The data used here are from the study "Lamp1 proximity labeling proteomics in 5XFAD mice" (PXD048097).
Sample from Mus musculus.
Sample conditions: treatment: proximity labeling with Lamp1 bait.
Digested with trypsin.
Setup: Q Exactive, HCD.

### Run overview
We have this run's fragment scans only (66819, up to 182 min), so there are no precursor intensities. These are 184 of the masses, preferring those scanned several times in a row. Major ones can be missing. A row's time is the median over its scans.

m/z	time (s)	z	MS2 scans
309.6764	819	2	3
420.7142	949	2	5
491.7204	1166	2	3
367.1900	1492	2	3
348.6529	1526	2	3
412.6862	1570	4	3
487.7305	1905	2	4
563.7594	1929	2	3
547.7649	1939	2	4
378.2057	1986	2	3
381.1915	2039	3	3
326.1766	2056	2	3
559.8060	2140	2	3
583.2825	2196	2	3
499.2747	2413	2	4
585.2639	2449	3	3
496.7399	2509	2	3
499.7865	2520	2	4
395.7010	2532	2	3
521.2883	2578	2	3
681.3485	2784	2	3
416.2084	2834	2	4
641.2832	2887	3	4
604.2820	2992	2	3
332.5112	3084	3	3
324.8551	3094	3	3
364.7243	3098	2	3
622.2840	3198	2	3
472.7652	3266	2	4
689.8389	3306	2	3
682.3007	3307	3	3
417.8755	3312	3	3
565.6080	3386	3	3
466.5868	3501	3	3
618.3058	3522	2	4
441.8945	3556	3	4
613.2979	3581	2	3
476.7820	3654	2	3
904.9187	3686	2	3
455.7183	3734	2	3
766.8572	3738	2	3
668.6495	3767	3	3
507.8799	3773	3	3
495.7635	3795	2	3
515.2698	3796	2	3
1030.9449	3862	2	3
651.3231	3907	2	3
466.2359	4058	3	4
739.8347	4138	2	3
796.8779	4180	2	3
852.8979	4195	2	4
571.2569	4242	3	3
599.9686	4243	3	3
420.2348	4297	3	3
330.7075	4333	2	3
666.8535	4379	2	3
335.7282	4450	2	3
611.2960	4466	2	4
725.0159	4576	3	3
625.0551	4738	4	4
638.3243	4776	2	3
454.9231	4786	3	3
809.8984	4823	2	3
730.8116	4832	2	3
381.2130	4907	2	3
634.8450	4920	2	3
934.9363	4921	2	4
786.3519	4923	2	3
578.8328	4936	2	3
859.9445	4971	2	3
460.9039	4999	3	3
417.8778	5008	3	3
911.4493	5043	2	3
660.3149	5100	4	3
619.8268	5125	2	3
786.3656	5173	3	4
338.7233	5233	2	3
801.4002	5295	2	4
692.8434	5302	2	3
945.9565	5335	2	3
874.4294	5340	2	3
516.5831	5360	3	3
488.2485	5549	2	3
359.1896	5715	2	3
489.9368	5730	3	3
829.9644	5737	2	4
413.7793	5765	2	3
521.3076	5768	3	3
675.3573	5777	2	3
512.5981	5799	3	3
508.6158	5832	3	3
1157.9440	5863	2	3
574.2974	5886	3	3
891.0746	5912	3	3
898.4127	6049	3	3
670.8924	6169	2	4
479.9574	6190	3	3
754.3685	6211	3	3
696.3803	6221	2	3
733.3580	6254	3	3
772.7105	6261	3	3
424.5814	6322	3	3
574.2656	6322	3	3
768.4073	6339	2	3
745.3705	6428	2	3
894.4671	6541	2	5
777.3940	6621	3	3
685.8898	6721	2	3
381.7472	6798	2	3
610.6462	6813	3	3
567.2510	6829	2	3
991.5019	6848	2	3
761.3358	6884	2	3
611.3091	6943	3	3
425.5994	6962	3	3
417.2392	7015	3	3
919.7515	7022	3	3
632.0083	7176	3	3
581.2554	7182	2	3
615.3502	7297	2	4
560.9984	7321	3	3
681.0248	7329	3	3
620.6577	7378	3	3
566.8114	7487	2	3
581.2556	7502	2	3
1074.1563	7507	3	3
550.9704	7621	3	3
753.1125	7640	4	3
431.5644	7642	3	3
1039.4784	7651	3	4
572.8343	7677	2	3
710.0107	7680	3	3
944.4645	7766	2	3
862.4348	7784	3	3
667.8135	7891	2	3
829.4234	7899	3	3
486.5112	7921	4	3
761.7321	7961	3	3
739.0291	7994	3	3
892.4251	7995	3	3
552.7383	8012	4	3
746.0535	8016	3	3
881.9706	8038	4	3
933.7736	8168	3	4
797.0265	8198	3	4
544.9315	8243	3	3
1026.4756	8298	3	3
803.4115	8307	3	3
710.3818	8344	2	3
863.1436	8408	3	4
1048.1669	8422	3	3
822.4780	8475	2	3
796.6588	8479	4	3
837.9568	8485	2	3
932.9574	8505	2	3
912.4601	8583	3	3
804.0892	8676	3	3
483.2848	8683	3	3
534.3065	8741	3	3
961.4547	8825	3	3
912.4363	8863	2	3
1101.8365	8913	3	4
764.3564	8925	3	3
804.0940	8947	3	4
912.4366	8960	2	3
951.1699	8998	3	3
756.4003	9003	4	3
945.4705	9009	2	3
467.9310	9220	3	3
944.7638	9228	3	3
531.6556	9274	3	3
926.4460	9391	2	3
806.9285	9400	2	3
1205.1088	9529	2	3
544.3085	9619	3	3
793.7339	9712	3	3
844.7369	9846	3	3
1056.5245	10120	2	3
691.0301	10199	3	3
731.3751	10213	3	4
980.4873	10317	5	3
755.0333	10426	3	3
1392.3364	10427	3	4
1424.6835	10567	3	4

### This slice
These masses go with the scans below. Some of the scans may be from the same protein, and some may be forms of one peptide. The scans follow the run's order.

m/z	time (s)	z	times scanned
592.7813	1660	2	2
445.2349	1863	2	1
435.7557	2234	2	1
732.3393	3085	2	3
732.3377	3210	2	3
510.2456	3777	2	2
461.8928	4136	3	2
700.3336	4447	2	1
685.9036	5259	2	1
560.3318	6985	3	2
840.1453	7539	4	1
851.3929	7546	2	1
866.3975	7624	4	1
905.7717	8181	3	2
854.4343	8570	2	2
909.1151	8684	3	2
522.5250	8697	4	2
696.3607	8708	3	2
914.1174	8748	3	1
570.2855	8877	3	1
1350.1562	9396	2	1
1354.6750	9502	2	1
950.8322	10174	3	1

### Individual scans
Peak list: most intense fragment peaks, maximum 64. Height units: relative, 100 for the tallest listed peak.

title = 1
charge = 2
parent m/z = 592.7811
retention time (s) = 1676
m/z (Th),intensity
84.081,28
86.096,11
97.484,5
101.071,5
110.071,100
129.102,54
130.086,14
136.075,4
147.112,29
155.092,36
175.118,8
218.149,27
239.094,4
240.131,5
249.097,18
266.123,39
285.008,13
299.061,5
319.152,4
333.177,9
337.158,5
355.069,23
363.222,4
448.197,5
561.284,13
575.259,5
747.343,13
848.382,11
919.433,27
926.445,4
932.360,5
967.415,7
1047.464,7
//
Plausible peptides: {"HQATGELDDAK": "firm"}
Peak labels: 147.112 (y1), 218.149 (y2), 333.177 (y3), 448.197 (y4), 561.284 (y5), 747.343 (y7), 848.382 (y8), 919.433 (y9), 266.123 (b2), 337.158 (b3), 967.415 (b9), 129.102 (y1-H2O), 130.086 (y1-NH3), 249.097 (b2-NH3), 319.152 (b3-H2O), 84.081 (Imm-K-NH3), 86.096 (Imm-L/I), 101.071 (Imm-Q), 110.071 (Imm-H)

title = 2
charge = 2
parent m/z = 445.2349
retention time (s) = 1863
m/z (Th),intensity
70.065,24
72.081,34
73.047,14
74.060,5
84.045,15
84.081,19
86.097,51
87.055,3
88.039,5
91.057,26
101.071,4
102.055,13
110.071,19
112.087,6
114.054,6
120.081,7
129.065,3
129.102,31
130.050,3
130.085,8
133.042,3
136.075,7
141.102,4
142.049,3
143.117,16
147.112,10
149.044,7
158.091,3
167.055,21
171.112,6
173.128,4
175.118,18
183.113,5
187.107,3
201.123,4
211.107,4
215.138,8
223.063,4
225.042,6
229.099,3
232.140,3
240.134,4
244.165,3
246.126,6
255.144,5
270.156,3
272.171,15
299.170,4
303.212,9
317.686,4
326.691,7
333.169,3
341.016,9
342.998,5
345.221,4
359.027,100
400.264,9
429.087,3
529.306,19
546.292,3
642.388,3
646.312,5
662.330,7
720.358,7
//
Plausible peptides: no peptide assigned

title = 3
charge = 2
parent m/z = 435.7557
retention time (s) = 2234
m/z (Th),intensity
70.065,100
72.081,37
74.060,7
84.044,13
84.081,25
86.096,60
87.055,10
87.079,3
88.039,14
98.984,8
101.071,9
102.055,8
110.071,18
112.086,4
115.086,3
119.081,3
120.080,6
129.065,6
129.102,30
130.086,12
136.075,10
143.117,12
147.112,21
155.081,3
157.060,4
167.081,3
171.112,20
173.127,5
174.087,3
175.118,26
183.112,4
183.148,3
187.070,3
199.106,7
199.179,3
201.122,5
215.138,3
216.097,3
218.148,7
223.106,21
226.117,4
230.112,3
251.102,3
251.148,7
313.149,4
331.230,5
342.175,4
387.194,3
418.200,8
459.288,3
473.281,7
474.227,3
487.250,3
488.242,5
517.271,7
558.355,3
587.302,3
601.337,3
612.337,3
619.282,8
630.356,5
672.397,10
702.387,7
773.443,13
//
Plausible peptides: {"PTNVQLAK": "firm"}
Peak labels: 147.112 (y1), 218.148 (y2), 331.230 (y3), 459.288 (y4), 558.355 (y5), 672.397 (y6), 773.443 (y7), 199.106 (b2), 313.149 (b3), 129.102 (y1-H2O), 130.086 (y1-NH3), 201.122 (y2-NH3), 171.112 (a2), 216.097 (internal TN), 342.175 (internal NVQ), 70.065 (Imm-P), 72.081 (Imm-V), 74.060 (Imm-T), 84.044 (Imm-Q-NH3), 84.081 (Imm-K-NH3), 86.096 (Imm-L/I), 87.055 (Imm-N), 101.071 (Imm-Q)

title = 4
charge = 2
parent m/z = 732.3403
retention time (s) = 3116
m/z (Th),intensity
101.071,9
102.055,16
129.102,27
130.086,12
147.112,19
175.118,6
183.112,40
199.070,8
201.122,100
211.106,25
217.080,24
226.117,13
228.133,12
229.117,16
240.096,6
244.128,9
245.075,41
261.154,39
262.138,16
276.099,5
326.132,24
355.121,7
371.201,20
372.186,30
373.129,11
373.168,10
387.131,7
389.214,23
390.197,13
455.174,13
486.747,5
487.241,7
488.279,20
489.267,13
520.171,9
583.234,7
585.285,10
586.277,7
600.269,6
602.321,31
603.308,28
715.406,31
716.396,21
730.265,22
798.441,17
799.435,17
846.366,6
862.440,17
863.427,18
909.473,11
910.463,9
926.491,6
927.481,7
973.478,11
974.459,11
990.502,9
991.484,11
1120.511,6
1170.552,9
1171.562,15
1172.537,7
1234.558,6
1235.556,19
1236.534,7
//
Plausible peptides: {"EVDEQM[Oxidation]LNVQN[Deamidated]K": "tentative", "EVDEQM[Oxidation]LNVQ[Deamidated]NK": "speculative", "EVDEQM[Oxidation]LN[Deamidated]VQNK": "speculative"}
Peak labels for the leading candidate: 147.112 (y1), 262.138 (y2), 390.197 (y3), 489.267 (y4), 603.308 (y5), 716.396 (y6), 863.427 (y7), 991.484 (y8), 1120.511 (y9), 1235.556 (y10), 229.117 (b2), 129.102 (y1-H2O), 130.086 (y1-NH3), 244.128 (y2-H2O), 372.186 (y3-H2O), 373.168 (y3-NH3), 586.277 (y5-NH3), 927.481 (y8-CH4SO), 974.459 (y8-NH3), 1171.562 (y10-CH4SO), 211.106 (b2-H2O), 326.132 (b3-H2O), 455.174 (b4-H2O), 583.234 (b5-H2O), 730.265 (b6-H2O), 102.055 (a1), 201.122 (a2), 217.080 (internal DE-CO), 228.133 (internal LN), 245.075 (internal DE), 276.099 (internal QM[Oxidation]), 520.171 (internal DEQM[Oxidation]), 101.071 (Imm-Q)

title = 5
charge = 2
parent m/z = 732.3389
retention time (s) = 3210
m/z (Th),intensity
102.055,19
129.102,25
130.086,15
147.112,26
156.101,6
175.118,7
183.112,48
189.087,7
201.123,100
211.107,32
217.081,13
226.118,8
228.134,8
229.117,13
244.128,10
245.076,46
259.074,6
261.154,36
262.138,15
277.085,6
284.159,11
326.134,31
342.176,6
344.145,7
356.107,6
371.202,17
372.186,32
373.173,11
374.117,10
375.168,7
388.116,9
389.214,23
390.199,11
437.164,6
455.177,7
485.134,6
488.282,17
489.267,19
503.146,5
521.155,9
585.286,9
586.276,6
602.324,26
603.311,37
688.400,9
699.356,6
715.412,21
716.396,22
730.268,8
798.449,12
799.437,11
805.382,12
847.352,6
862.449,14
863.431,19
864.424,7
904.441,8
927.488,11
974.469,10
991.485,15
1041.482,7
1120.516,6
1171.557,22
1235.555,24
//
Plausible peptides: {"EVDEQM[Oxidation]LN[Deamidated]VQNK": "tentative", "EVDEQM[Oxidation]LNVQN[Deamidated]K": "speculative", "EVDEQM[Oxidation]LNVQ[Deamidated]NK": "speculative"}
Peak labels for the leading candidate: 147.112 (y1), 261.154 (y2), 389.214 (y3), 488.282 (y4), 603.311 (y5), 716.396 (y6), 863.431 (y7), 991.485 (y8), 1120.516 (y9), 1235.555 (y10), 229.117 (b2), 344.145 (b3), 129.102 (y1-H2O), 130.086 (y1-NH3), 244.128 (y2-NH3), 371.202 (y3-H2O), 372.186 (y3-NH3), 586.276 (y5-NH3), 699.356 (y6-NH3), 927.488 (y8-CH4SO), 974.469 (y8-NH3), 1171.557 (y10-CH4SO), 211.107 (b2-H2O), 326.134 (b3-H2O), 455.177 (b4-H2O), 730.268 (b6-H2O), 102.055 (a1), 201.123 (a2), 217.081 (internal DE-CO), 228.134 (internal VQ), 245.076 (internal DE), 342.176 (internal VQN)

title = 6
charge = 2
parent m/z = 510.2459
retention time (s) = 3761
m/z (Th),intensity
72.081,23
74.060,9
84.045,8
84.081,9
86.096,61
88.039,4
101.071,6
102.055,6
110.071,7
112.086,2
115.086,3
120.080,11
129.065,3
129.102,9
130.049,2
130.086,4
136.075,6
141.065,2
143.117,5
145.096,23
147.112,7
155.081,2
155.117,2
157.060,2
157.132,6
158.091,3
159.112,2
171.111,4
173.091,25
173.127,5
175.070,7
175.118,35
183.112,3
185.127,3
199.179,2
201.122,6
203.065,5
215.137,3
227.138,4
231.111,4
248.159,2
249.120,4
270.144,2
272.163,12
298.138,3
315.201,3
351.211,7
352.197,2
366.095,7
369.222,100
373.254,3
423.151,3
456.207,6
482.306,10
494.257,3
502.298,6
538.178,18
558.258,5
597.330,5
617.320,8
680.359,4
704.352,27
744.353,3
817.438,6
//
Plausible peptides: {"TAVC[Trioxidation]DIPPR": "good"}
Peak labels: 175.118 (y1), 369.222 (y3), 482.306 (y4), 597.330 (y5), 173.091 (b2), 423.151 (b4), 538.178 (b5), 158.091 (y1-NH3), 351.211 (y3-H2O), 352.197 (y3-NH3), 155.081 (b2-H2O), 74.060 (a1), 145.096 (a2), 143.117 (internal AV-CO), 171.111 (internal AV), 366.095 (internal VC[Trioxidation]D), 72.081 (Imm-V), 86.096 (Imm-L/I), 88.039 (Imm-D), 112.086 (Imm-R-NH3)

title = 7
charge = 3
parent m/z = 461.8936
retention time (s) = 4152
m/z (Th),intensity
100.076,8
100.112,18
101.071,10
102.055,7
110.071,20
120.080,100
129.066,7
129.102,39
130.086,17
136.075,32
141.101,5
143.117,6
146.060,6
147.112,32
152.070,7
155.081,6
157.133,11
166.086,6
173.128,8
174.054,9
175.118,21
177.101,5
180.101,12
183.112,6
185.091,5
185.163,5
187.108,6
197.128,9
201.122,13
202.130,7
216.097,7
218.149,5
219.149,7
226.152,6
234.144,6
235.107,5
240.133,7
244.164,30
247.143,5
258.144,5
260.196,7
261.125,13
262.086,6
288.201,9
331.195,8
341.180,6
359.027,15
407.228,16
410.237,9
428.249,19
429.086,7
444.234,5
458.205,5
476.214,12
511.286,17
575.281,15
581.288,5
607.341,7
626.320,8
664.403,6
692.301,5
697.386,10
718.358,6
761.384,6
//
Plausible peptides: {"IM[Oxidation]NTFSVM[Oxidation]PSPK": "firm"}
Peak labels: 147.112 (y1), 244.164 (y2), 331.195 (y3), 428.249 (y4), 575.281 (y5), 761.384 (y7), 261.125 (b2), 476.214 (b4), 129.102 (y1-H2O), 130.086 (y1-NH3), 226.152 (y2-H2O), 410.237 (y4-H2O), 511.286 (y5-CH4SO), 697.386 (y7-CH4SO), 197.128 (b2-CH4SO), 458.205 (b4-H2O), 692.301 (b6-H2O), 120.080 (Imm-F)

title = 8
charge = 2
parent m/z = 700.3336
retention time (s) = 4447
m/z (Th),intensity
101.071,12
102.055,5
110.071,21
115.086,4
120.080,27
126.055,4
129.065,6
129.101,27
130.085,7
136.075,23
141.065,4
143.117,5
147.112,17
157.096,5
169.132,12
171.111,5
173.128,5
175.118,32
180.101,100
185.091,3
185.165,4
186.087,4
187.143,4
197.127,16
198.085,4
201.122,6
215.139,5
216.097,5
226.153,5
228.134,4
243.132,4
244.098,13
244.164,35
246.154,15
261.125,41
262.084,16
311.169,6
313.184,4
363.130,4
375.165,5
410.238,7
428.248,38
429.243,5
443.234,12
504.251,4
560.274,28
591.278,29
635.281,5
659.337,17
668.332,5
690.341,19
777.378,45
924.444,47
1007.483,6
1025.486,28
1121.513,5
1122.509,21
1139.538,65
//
Relative to scan 7, this peptide measures about 15.99 Da heavier. Recurring here: that scan's b2, y1, y2 and y4. Moved by the same mass: that scan's y5 to 591.278, y7 to 777.378.
Plausible peptides: {"IM[Oxidation]NTFSVM[Dioxidation]PSPK": "good"}
Peak labels: 147.112 (y1), 244.164 (y2), 428.248 (y4), 591.278 (y5), 690.341 (y6), 777.378 (y7), 924.444 (y8), 1025.486 (y9), 1139.538 (y10), 261.125 (b2), 375.165 (b3), 129.101 (y1-H2O), 130.085 (y1-NH3), 226.153 (y2-H2O), 313.184 (y3-H2O), 410.238 (y4-H2O), 1007.483 (y9-H2O), 1122.509 (y10-NH3), 635.281 (y11-NH3^2), 197.127 (b2-CH4SO), 311.169 (b3-CH4SO), 668.332 (parent-CH4SO^2), 157.096 (internal PS-CO), 185.091 (internal PS), 198.085 (internal NT-H2O), 216.097 (internal NT), 262.084 (internal M[Oxidation]N), 363.130 (internal M[Oxidation]NT), 120.080 (Imm-F)

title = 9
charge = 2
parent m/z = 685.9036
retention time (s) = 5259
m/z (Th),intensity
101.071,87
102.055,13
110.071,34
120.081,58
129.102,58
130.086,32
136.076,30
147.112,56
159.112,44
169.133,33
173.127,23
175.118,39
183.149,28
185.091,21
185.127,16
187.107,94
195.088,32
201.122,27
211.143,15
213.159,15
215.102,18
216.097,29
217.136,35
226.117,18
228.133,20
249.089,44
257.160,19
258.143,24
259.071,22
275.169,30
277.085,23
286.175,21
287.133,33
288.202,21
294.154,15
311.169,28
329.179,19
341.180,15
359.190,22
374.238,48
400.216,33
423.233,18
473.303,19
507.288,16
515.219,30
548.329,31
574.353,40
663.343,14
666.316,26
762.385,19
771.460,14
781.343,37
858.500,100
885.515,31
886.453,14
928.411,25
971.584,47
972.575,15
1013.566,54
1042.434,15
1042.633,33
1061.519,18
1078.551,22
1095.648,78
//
Plausible peptides: {"LSQALGNITVVQK": "firm"}
Peak labels: 147.112 (y1), 275.169 (y2), 374.238 (y3), 473.303 (y4), 574.353 (y5), 858.500 (y8), 971.584 (y9), 201.122 (b2), 329.179 (b3), 400.216 (b4), 129.102 (y1-H2O), 130.086 (y1-NH3), 257.160 (y2-H2O), 258.143 (y2-NH3), 311.169 (b3-H2O), 173.127 (a2), 287.133 (internal SQA), 101.071 (Imm-Q)

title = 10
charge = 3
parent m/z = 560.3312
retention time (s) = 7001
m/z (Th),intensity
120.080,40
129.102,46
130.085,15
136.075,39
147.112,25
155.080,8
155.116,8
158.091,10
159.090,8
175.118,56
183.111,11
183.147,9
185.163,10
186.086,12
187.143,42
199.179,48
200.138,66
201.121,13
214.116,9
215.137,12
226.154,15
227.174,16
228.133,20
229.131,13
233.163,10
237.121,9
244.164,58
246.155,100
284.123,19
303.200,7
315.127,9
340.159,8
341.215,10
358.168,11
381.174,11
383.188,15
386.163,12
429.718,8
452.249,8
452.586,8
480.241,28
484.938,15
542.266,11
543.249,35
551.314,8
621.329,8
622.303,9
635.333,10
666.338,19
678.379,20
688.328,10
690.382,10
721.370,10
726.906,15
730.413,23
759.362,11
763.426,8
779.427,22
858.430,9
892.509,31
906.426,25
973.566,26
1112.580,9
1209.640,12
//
Plausible peptides: {"ILPPGEVPLKDLYPK": "firm"}
Peak labels: 147.112 (y1), 244.164 (y2), 635.333 (y5), 763.426 (y6), 973.566 (y8), 678.379 (y12^2), 452.586 (y12^3), 726.906 (y13^2), 484.938 (y13^3), 227.174 (b2), 129.102 (y1-H2O), 130.085 (y1-NH3), 226.154 (y2-H2O), 199.179 (a2), 284.123 (internal PGE), 381.174 (internal PPGE), 383.188 (internal PGEV), 480.241 (internal PPGEV), 730.413 (internal PLKDLY), 136.075 (Imm-Y)

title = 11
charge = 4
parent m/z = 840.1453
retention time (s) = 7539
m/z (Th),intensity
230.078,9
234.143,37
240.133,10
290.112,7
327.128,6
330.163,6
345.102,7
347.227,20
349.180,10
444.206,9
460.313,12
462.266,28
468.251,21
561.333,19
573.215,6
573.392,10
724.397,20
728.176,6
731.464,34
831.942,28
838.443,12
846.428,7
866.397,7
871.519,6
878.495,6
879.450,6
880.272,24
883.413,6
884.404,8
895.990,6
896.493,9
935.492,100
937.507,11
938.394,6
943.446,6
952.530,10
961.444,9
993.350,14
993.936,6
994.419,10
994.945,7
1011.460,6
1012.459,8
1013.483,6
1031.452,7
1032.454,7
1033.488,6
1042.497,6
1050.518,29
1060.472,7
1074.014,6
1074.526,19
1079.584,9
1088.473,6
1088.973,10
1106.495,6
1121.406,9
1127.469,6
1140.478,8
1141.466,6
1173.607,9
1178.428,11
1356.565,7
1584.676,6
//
Plausible peptides: {"KESESCDCLQGFQLTHSLGGGTGSGM[Oxidation]GTLLISK": "good"}
Peak labels: 234.143 (y2), 347.227 (y3), 460.313 (y4), 573.392 (y5), 731.464 (y7), 878.495 (y8), 1079.584 (y11), 1032.454 (b19^2), 871.519 (y9-CH4SO), 240.133 (b2-H2O), 938.394 (b17-H2O^2), 994.945 (b18-H2O^2)

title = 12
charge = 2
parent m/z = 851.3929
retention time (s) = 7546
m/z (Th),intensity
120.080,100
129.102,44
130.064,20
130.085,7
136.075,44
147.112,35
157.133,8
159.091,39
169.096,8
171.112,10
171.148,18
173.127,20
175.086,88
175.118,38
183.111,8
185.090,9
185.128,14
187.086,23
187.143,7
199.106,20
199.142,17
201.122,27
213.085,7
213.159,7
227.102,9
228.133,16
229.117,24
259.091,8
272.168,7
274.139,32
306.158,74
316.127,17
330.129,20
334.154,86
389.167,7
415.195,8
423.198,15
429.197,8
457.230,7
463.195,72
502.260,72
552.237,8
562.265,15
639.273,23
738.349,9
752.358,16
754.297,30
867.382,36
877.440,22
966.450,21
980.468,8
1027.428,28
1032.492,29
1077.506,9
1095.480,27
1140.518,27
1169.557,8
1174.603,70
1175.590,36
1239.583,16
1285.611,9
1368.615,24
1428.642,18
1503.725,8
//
Plausible peptides: {"FWEVISDEHGIDPTG": "firm"}
Peak labels: 274.139 (y3), 389.167 (y4), 1027.428 (y10), 1140.518 (y11), 1239.583 (y12), 1368.615 (y13), 334.154 (b2), 463.195 (b3), 562.265 (b4), 1428.642 (b12), 306.158 (a2), 415.195 (internal WEV), 423.198 (internal HGID), 120.080 (Imm-F), 159.091 (Imm-W)

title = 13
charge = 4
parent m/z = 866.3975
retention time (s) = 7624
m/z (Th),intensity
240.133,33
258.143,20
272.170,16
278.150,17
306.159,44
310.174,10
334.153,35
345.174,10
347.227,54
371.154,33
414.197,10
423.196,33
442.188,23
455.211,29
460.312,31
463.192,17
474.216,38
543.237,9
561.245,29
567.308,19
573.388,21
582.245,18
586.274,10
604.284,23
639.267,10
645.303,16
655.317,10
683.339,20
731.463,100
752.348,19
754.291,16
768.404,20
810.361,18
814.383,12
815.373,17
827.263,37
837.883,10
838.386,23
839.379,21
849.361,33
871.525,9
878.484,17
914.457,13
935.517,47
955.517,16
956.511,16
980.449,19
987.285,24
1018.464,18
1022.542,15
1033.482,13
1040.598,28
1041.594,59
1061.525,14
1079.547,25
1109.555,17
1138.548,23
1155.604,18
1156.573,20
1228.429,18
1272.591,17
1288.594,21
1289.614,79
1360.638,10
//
Plausible peptides: {"KESESC[Trioxidation]DC[Carbamidomethyl]LQGFQLTHSLGGGTGSGM[Oxidation]GTLLISK": "tentative"}
Peak labels: 347.227 (y3), 460.312 (y4), 573.388 (y5), 731.463 (y7), 878.484 (y8), 935.517 (y9), 1022.542 (y10), 258.143 (b2), 345.174 (b3), 474.216 (b4), 561.245 (b5), 827.263 (b7), 987.285 (b8), 1228.429 (b10), 1109.555 (y23-NH3^2), 240.133 (b2-H2O), 543.237 (b5-H2O)

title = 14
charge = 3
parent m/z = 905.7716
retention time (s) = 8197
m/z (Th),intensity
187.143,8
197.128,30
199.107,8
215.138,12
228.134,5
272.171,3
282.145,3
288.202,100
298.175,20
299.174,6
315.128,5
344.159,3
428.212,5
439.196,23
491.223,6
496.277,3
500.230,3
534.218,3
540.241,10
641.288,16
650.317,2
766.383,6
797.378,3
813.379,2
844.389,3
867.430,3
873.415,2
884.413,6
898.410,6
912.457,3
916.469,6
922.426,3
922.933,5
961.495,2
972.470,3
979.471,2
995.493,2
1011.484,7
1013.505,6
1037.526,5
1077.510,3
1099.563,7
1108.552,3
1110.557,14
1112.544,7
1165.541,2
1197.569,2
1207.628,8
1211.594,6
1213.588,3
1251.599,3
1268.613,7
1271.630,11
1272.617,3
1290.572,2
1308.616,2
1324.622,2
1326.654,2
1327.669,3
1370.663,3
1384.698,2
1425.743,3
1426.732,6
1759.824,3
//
Plausible peptides: {"LTTPTYGDLNHLVSATM[Oxidation]SGVTTC[Trioxidation]LR": "tentative"}
Peak labels: 288.202 (y2), 439.196 (y3), 540.241 (y4), 641.288 (y5), 797.378 (y7), 884.413 (y8), 1290.572 (y12), 215.138 (b2), 1213.588 (b11), 1326.654 (b12), 1425.743 (b13), 197.128 (b2-H2O), 298.175 (b3-H2O), 496.277 (b5-H2O), 979.471 (b19-H2O^2), 187.143 (a2), 199.107 (internal TP), 228.134 (internal LN), 534.218 (internal PTYGD)

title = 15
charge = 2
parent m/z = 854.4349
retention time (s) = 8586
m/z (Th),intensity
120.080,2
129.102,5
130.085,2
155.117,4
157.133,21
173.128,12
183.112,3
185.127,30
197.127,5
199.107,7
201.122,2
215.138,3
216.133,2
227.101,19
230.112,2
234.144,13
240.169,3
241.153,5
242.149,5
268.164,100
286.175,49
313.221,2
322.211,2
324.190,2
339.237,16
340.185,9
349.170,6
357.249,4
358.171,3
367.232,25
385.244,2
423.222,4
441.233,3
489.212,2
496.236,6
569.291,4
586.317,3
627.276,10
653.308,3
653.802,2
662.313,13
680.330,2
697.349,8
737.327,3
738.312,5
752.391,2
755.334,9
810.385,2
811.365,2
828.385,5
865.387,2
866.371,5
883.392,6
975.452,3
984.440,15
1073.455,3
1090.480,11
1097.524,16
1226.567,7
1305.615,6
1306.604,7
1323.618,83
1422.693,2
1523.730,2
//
Plausible peptides: {"ALTVPELTQQMFDSK": "firm"}
Peak labels: 234.144 (y2), 349.170 (y3), 496.236 (y4), 627.276 (y5), 755.334 (y6), 883.392 (y7), 984.440 (y8), 1097.524 (y9), 1226.567 (y10), 1323.618 (y11), 662.313 (y11^2), 1422.693 (y12), 1523.730 (y13), 185.127 (b2), 286.175 (b3), 385.244 (b4), 129.102 (y1-H2O), 130.085 (y1-NH3), 216.133 (y2-H2O), 737.327 (y6-H2O), 738.312 (y6-NH3), 865.387 (y7-H2O), 866.371 (y7-NH3), 1305.615 (y11-H2O), 653.308 (y11-H2O^2), 653.802 (y11-NH3^2), 268.164 (b3-H2O), 367.232 (b4-H2O), 157.133 (a2), 357.249 (a4), 173.128 (internal TV-CO), 183.112 (internal TV-H2O), 197.127 (internal VP), 199.107 (internal PE-CO), 201.122 (internal TV), 215.138 (internal LT), 227.101 (internal PE), 230.112 (internal TQ), 340.185 (internal PEL), 358.171 (internal TQQ), 441.233 (internal PELT), 489.212 (internal TQQM), 569.291 (internal PELTQ), 697.349 (internal PELTQQ), 120.080 (Imm-F)

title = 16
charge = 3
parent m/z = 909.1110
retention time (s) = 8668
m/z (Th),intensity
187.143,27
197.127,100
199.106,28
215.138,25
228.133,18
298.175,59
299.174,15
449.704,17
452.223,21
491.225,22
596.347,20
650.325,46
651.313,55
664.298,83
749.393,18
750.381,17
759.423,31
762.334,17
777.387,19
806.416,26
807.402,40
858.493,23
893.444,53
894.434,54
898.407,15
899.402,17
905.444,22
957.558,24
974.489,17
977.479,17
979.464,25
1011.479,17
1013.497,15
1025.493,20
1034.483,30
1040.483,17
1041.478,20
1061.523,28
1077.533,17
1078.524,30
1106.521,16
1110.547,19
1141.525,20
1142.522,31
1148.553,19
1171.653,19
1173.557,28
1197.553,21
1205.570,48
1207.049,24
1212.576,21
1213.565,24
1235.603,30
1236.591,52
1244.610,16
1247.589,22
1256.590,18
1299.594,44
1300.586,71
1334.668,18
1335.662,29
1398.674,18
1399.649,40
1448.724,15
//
Plausible peptides: {"LTTPTYGDLN[Deamidated]HLVSATM[Oxidation]SGVTTC[Carbamidomethyl]LR": "good"}
Peak labels: 650.325 (y5), 749.393 (y6), 806.416 (y7), 893.444 (y8), 1040.483 (y9), 1141.525 (y10), 1212.576 (y11), 1299.594 (y12), 1398.674 (y13), 1106.521 (y20^2), 1205.570 (y22^2), 215.138 (b2), 1077.533 (y10-CH4SO), 1235.603 (y12-CH4SO), 1334.668 (y13-CH4SO), 1247.589 (y23-NH3^2), 197.127 (b2-H2O), 298.175 (b3-H2O), 1197.553 (b11-NH3), 187.143 (a2), 1041.478 (y9 13C), 1335.662 (y13-CH4SO 13C)

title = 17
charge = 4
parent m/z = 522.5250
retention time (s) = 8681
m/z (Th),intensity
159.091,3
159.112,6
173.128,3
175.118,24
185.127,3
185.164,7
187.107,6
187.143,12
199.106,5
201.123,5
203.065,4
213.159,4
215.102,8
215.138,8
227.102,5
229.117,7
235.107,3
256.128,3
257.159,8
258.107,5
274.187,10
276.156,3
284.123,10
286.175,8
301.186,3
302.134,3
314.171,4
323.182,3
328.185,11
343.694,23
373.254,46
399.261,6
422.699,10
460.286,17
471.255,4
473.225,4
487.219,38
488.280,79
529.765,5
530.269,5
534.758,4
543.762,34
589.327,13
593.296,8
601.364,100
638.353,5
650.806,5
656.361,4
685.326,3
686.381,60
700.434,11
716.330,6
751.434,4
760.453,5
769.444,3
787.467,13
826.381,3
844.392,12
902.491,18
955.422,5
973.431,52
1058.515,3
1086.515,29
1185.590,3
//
Plausible peptides: no confident match

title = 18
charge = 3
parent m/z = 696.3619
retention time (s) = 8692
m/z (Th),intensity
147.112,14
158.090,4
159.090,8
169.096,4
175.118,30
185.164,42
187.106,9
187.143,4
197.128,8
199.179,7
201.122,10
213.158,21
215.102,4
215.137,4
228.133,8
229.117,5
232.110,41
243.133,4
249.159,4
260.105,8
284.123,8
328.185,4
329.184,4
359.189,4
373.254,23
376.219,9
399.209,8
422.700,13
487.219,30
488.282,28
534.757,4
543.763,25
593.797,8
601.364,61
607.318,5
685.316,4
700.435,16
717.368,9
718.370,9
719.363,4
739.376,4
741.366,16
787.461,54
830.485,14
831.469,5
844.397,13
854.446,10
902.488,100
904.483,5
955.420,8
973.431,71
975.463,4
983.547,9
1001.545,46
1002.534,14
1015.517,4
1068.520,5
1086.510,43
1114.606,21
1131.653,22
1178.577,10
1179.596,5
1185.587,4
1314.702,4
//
Plausible peptides: no reliable match

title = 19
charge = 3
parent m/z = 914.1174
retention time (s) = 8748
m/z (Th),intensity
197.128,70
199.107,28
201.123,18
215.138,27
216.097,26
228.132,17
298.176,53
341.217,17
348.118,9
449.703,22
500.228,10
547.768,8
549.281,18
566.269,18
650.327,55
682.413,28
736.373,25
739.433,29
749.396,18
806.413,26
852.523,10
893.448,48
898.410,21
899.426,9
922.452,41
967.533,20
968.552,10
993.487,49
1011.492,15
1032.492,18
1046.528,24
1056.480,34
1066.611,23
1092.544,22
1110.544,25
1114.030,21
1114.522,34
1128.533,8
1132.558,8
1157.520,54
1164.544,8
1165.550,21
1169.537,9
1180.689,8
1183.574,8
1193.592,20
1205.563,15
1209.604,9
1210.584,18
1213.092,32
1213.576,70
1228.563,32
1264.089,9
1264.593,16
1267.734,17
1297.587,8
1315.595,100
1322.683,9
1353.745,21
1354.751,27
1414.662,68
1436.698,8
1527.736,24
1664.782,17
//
Compared with scan 16, this peptide measures about 15.02 Da heavier. The peaks in common include that scan's b2, y5, y6, y7 and y8. Moved by the same mass, divided by the ion's charge: scan 16's y20^2 to 1114.030.
Plausible peptides: {"LTTPTYGDLNHLVSATM[Dioxidation]SGVTTC[Carbamidomethyl]LR": "good"}
Peak labels: 549.281 (y4), 650.327 (y5), 749.396 (y6), 806.413 (y7), 893.448 (y8), 1056.480 (y9), 1157.520 (y10), 1228.563 (y11), 1315.595 (y12), 1414.662 (y13), 1527.736 (y14), 1032.492 (y19^2), 1114.030 (y20^2), 1164.544 (y21^2), 215.138 (b2), 1213.576 (b11), 1297.587 (y12-H2O), 197.128 (b2-H2O), 298.176 (b3-H2O), 199.107 (internal TP), 201.123 (internal VT), 228.132 (internal LN)

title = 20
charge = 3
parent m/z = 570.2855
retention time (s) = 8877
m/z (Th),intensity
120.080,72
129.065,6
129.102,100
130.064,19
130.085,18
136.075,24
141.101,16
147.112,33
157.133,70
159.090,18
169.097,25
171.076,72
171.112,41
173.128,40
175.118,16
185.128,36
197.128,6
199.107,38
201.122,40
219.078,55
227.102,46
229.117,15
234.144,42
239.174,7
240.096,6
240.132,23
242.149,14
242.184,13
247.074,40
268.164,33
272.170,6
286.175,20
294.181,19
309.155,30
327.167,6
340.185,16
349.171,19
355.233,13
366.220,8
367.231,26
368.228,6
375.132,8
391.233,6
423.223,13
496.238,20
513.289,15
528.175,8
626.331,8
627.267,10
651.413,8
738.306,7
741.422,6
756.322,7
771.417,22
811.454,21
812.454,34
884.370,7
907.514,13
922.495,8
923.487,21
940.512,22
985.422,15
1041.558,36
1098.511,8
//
Compared with scan 15, the neutral mass is about 0.98 Da heavier. Shared peaks include that scan's b2, b3, y2, y3 and y4. Moved by the same mass: scan 15's y6 to 756.322, y7 to 884.370, y8 to 985.422, y9 to 1098.511.
Plausible peptides: {"ALTVPELTQQ[Deamidated]MFDSK": "good", "ALTVPELTQ[Deamidated]QMFDSK": "speculative"}
Peak labels for the leading candidate: 147.112 (y1), 234.144 (y2), 349.171 (y3), 496.238 (y4), 756.322 (y6), 884.370 (y7), 985.422 (y8), 1098.511 (y9), 185.128 (b2), 286.175 (b3), 129.102 (y1-H2O), 130.085 (y1-NH3), 738.306 (y6-H2O), 268.164 (b3-H2O), 367.231 (b4-H2O), 157.133 (a2), 340.185 (internal PEL), 120.080 (Imm-F)

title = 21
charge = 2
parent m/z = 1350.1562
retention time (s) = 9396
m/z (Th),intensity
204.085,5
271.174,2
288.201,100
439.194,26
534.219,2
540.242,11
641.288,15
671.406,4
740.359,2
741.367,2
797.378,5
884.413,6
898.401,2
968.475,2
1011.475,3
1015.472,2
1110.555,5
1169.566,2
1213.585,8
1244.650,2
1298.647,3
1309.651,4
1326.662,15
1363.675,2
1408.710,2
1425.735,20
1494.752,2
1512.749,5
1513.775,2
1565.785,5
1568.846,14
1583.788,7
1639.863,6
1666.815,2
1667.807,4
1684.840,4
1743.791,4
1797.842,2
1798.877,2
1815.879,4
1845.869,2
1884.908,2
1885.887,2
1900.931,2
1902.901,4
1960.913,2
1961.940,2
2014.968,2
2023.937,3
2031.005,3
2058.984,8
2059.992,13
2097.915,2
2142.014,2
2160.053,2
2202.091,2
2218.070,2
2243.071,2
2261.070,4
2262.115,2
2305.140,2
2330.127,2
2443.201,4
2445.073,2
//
Plausible peptides: {"LTTPTYGDLNHLVSATMSGVTTC[Trioxidation]LR": "good"}
Peak labels: 288.201 (y2), 439.194 (y3), 540.242 (y4), 641.288 (y5), 740.359 (y6), 797.378 (y7), 884.413 (y8), 1213.585 (b11), 1326.662 (b12), 1425.735 (b13), 1512.749 (b14), 1583.788 (b15), 1684.840 (b16), 1815.879 (b17), 1902.901 (b18), 2058.984 (b20), 2160.053 (b21), 2261.070 (b22), 271.174 (y2-NH3), 1309.651 (b12-NH3), 1408.710 (b13-NH3), 1494.752 (b14-H2O), 1565.785 (b15-H2O), 1666.815 (b16-H2O), 1667.807 (b16-NH3), 1797.842 (b17-H2O), 1798.877 (b17-NH3), 1884.908 (b18-H2O), 1885.887 (b18-NH3), 2142.014 (b21-H2O), 2243.071 (b22-H2O), 2031.005 (a20), 534.219 (internal PTYGD), 2059.992 (b20 13C)

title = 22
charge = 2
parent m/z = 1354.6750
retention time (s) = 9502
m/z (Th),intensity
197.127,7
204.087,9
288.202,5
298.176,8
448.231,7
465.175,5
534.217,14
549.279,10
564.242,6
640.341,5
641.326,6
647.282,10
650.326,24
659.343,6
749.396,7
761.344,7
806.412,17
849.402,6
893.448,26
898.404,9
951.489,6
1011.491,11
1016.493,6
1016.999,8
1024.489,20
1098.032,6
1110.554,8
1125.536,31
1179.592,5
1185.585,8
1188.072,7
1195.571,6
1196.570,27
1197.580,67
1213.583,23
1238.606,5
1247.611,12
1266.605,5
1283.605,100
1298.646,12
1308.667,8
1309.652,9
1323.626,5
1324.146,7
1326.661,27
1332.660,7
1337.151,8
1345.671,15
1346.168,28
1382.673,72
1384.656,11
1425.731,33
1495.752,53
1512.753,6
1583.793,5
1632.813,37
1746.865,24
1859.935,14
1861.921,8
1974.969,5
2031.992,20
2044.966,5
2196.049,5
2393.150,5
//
Compared with scan 21, this peptide measures about 9.04 Da heavier. Recurring here: that scan's b11, b12, b13, b14, b15 and y2. Shifted by that mass: that scan's y3 to 448.231, y4 to 549.279, y5 to 650.326, y6 to 749.396, y7 to 806.412.
Plausible peptides: {"LTTPTYGDLNHLVSATMSGVTTC[Carbamidomethyl]LR": "firm"}
Peak labels: 288.202 (y2), 448.231 (y3), 549.279 (y4), 650.326 (y5), 749.396 (y6), 806.412 (y7), 893.448 (y8), 1024.489 (y9), 1125.536 (y10), 1196.570 (y11), 1283.605 (y12), 1382.673 (y13), 1495.752 (y14), 1632.813 (y15), 1746.865 (y16), 1859.935 (y17), 1974.969 (y18), 2031.992 (y19), 1016.493 (y19^2), 1098.032 (y20^2), 2393.150 (y22), 1247.611 (y23^2), 849.402 (b8), 1213.583 (b11), 1326.661 (b12), 1425.731 (b13), 1512.753 (b14), 1583.793 (b15), 1188.072 (y22-H2O^2), 1238.606 (y23-H2O^2), 197.127 (b2-H2O), 298.176 (b3-H2O), 659.343 (b6-H2O), 1195.571 (b11-H2O), 1308.667 (b12-H2O), 1309.652 (b12-NH3), 1185.585 (a11), 1345.671 (parent-H2O^2), 1346.168 (parent-NH3^2), 534.217 (internal PTYGD), 1016.999 (y19^2 13C)

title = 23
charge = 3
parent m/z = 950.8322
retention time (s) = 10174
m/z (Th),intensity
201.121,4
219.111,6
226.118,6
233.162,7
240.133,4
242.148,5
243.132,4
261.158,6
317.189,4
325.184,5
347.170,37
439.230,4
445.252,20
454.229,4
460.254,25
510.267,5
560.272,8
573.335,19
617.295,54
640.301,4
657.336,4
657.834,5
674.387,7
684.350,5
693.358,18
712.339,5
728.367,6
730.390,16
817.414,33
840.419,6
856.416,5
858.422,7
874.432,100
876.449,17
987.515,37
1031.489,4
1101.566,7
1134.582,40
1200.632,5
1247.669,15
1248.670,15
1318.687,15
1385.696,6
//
Plausible peptides: {"FAQILTSDPQVNAFAIFIGSLGDQAAR": "firm"}
Peak labels: 317.189 (y3), 445.252 (y4), 560.272 (y5), 617.295 (y6), 730.390 (y7), 817.414 (y8), 874.432 (y9), 987.515 (y10), 1134.582 (y11), 1247.669 (y12), 1318.687 (y13), 219.111 (b2), 347.170 (b3), 460.254 (b4), 573.335 (b5), 674.387 (b6), 876.449 (b8), 1101.566 (b10), 1200.632 (b11), 1385.696 (b13), 856.416 (y9-H2O), 858.422 (b8-H2O), 201.121 (internal SL), 226.118 (internal PQ), 233.162 (internal IF-CO), 242.148 (internal QI), 261.158 (internal IF), 325.184 (internal PQV), 439.230 (internal PQVN), 510.267 (internal PQVNA), 657.336 (internal PQVNAF), 1248.670 (y12 13C)

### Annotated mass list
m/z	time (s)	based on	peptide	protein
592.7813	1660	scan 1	HQATGELDDAK	Vwa8
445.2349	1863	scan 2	unknown	-
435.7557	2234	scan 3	PTNVQLAK	Vwa8
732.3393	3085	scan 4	EVDEQM[Oxidation]LNVQN[Deamidated]K (site uncertain)	Tubb2a (or a close relative)
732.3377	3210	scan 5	EVDEQM[Oxidation]LN[Deamidated]VQNK (site uncertain)	Tubb2a (or a close relative)
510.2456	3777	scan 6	TAVC[Trioxidation]DIPPR	Tubb2a (or a close relative)
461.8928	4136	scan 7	IM[Oxidation]NTFSVM[Oxidation]PSPK	Tubb2a (or a close relative)
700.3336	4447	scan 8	IM[Oxidation]NTFSVM[Dioxidation]PSPK	Tubb2a (or a close relative)
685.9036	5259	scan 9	LSQALGNITVVQK	Naxd
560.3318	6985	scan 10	ILPPGEVPLKDLYPK	Vwa8
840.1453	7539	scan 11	KESESCDCLQGFQLTHSLGGGTGSGM[Oxidation]GTLLISK	Tubb2a (or a close relative)
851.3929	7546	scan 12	FWEVISDEHGIDPTG	Tubb2a (or a close relative)
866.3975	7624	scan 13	KESESC[Trioxidation]DC[Carbamidomethyl]LQGFQLTHSLGGGTGSGM[Oxidation]GTLLISK (only a guess)	Tubb2a (or a close relative), if the peptide is right
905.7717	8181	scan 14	LTTPTYGDLNHLVSATM[Oxidation]SGVTTC[Trioxidation]LR (only a guess)	Tubb2a (or a close relative), if the peptide is right
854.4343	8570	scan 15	ALTVPELTQQMFDSK	Tubb2a (or a close relative)
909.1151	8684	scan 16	LTTPTYGDLN[Deamidated]HLVSATM[Oxidation]SGVTTC[Carbamidomethyl]LR	Tubb2a (or a close relative)
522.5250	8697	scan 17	unknown	-
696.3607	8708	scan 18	unknown	-
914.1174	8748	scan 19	LTTPTYGDLNHLVSATM[Dioxidation]SGVTTC[Carbamidomethyl]LR	Tubb2a (or a close relative)
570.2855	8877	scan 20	ALTVPELTQQ[Deamidated]MFDSK (site uncertain)	Tubb2a (or a close relative)
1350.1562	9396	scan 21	LTTPTYGDLNHLVSATMSGVTTC[Trioxidation]LR	Tubb2a (or a close relative)
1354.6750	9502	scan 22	LTTPTYGDLNHLVSATMSGVTTC[Carbamidomethyl]LR	Tubb2a (or a close relative)
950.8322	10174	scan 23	FAQILTSDPQVNAFAIFIGSLGDQAAR	Vwa8

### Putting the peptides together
- Scans 1, 3, 10 and 23: 4 peptides of von Willebrand factor A domain-containing protein 8 (Vwa8, Q8CC88). These scans cover residues 1030-1037, 1427-1441, 1673-1683 and 1844-1870 of its 1905 residues.
- Scans 4, 5, 6, 7, 8, 11, 12, 15, 16, 19, 20, 21 and 22: 7 peptides of Tubulin beta-2A chain (Tubb2a, Q7TMM9). These scans cover residues 20-34, 122-154, 163-174, 217-241, 283-297, 325-336 and 351-359 of its 445 residues. Each could also come from a close relative. Scans 13 and 14 may belong here too.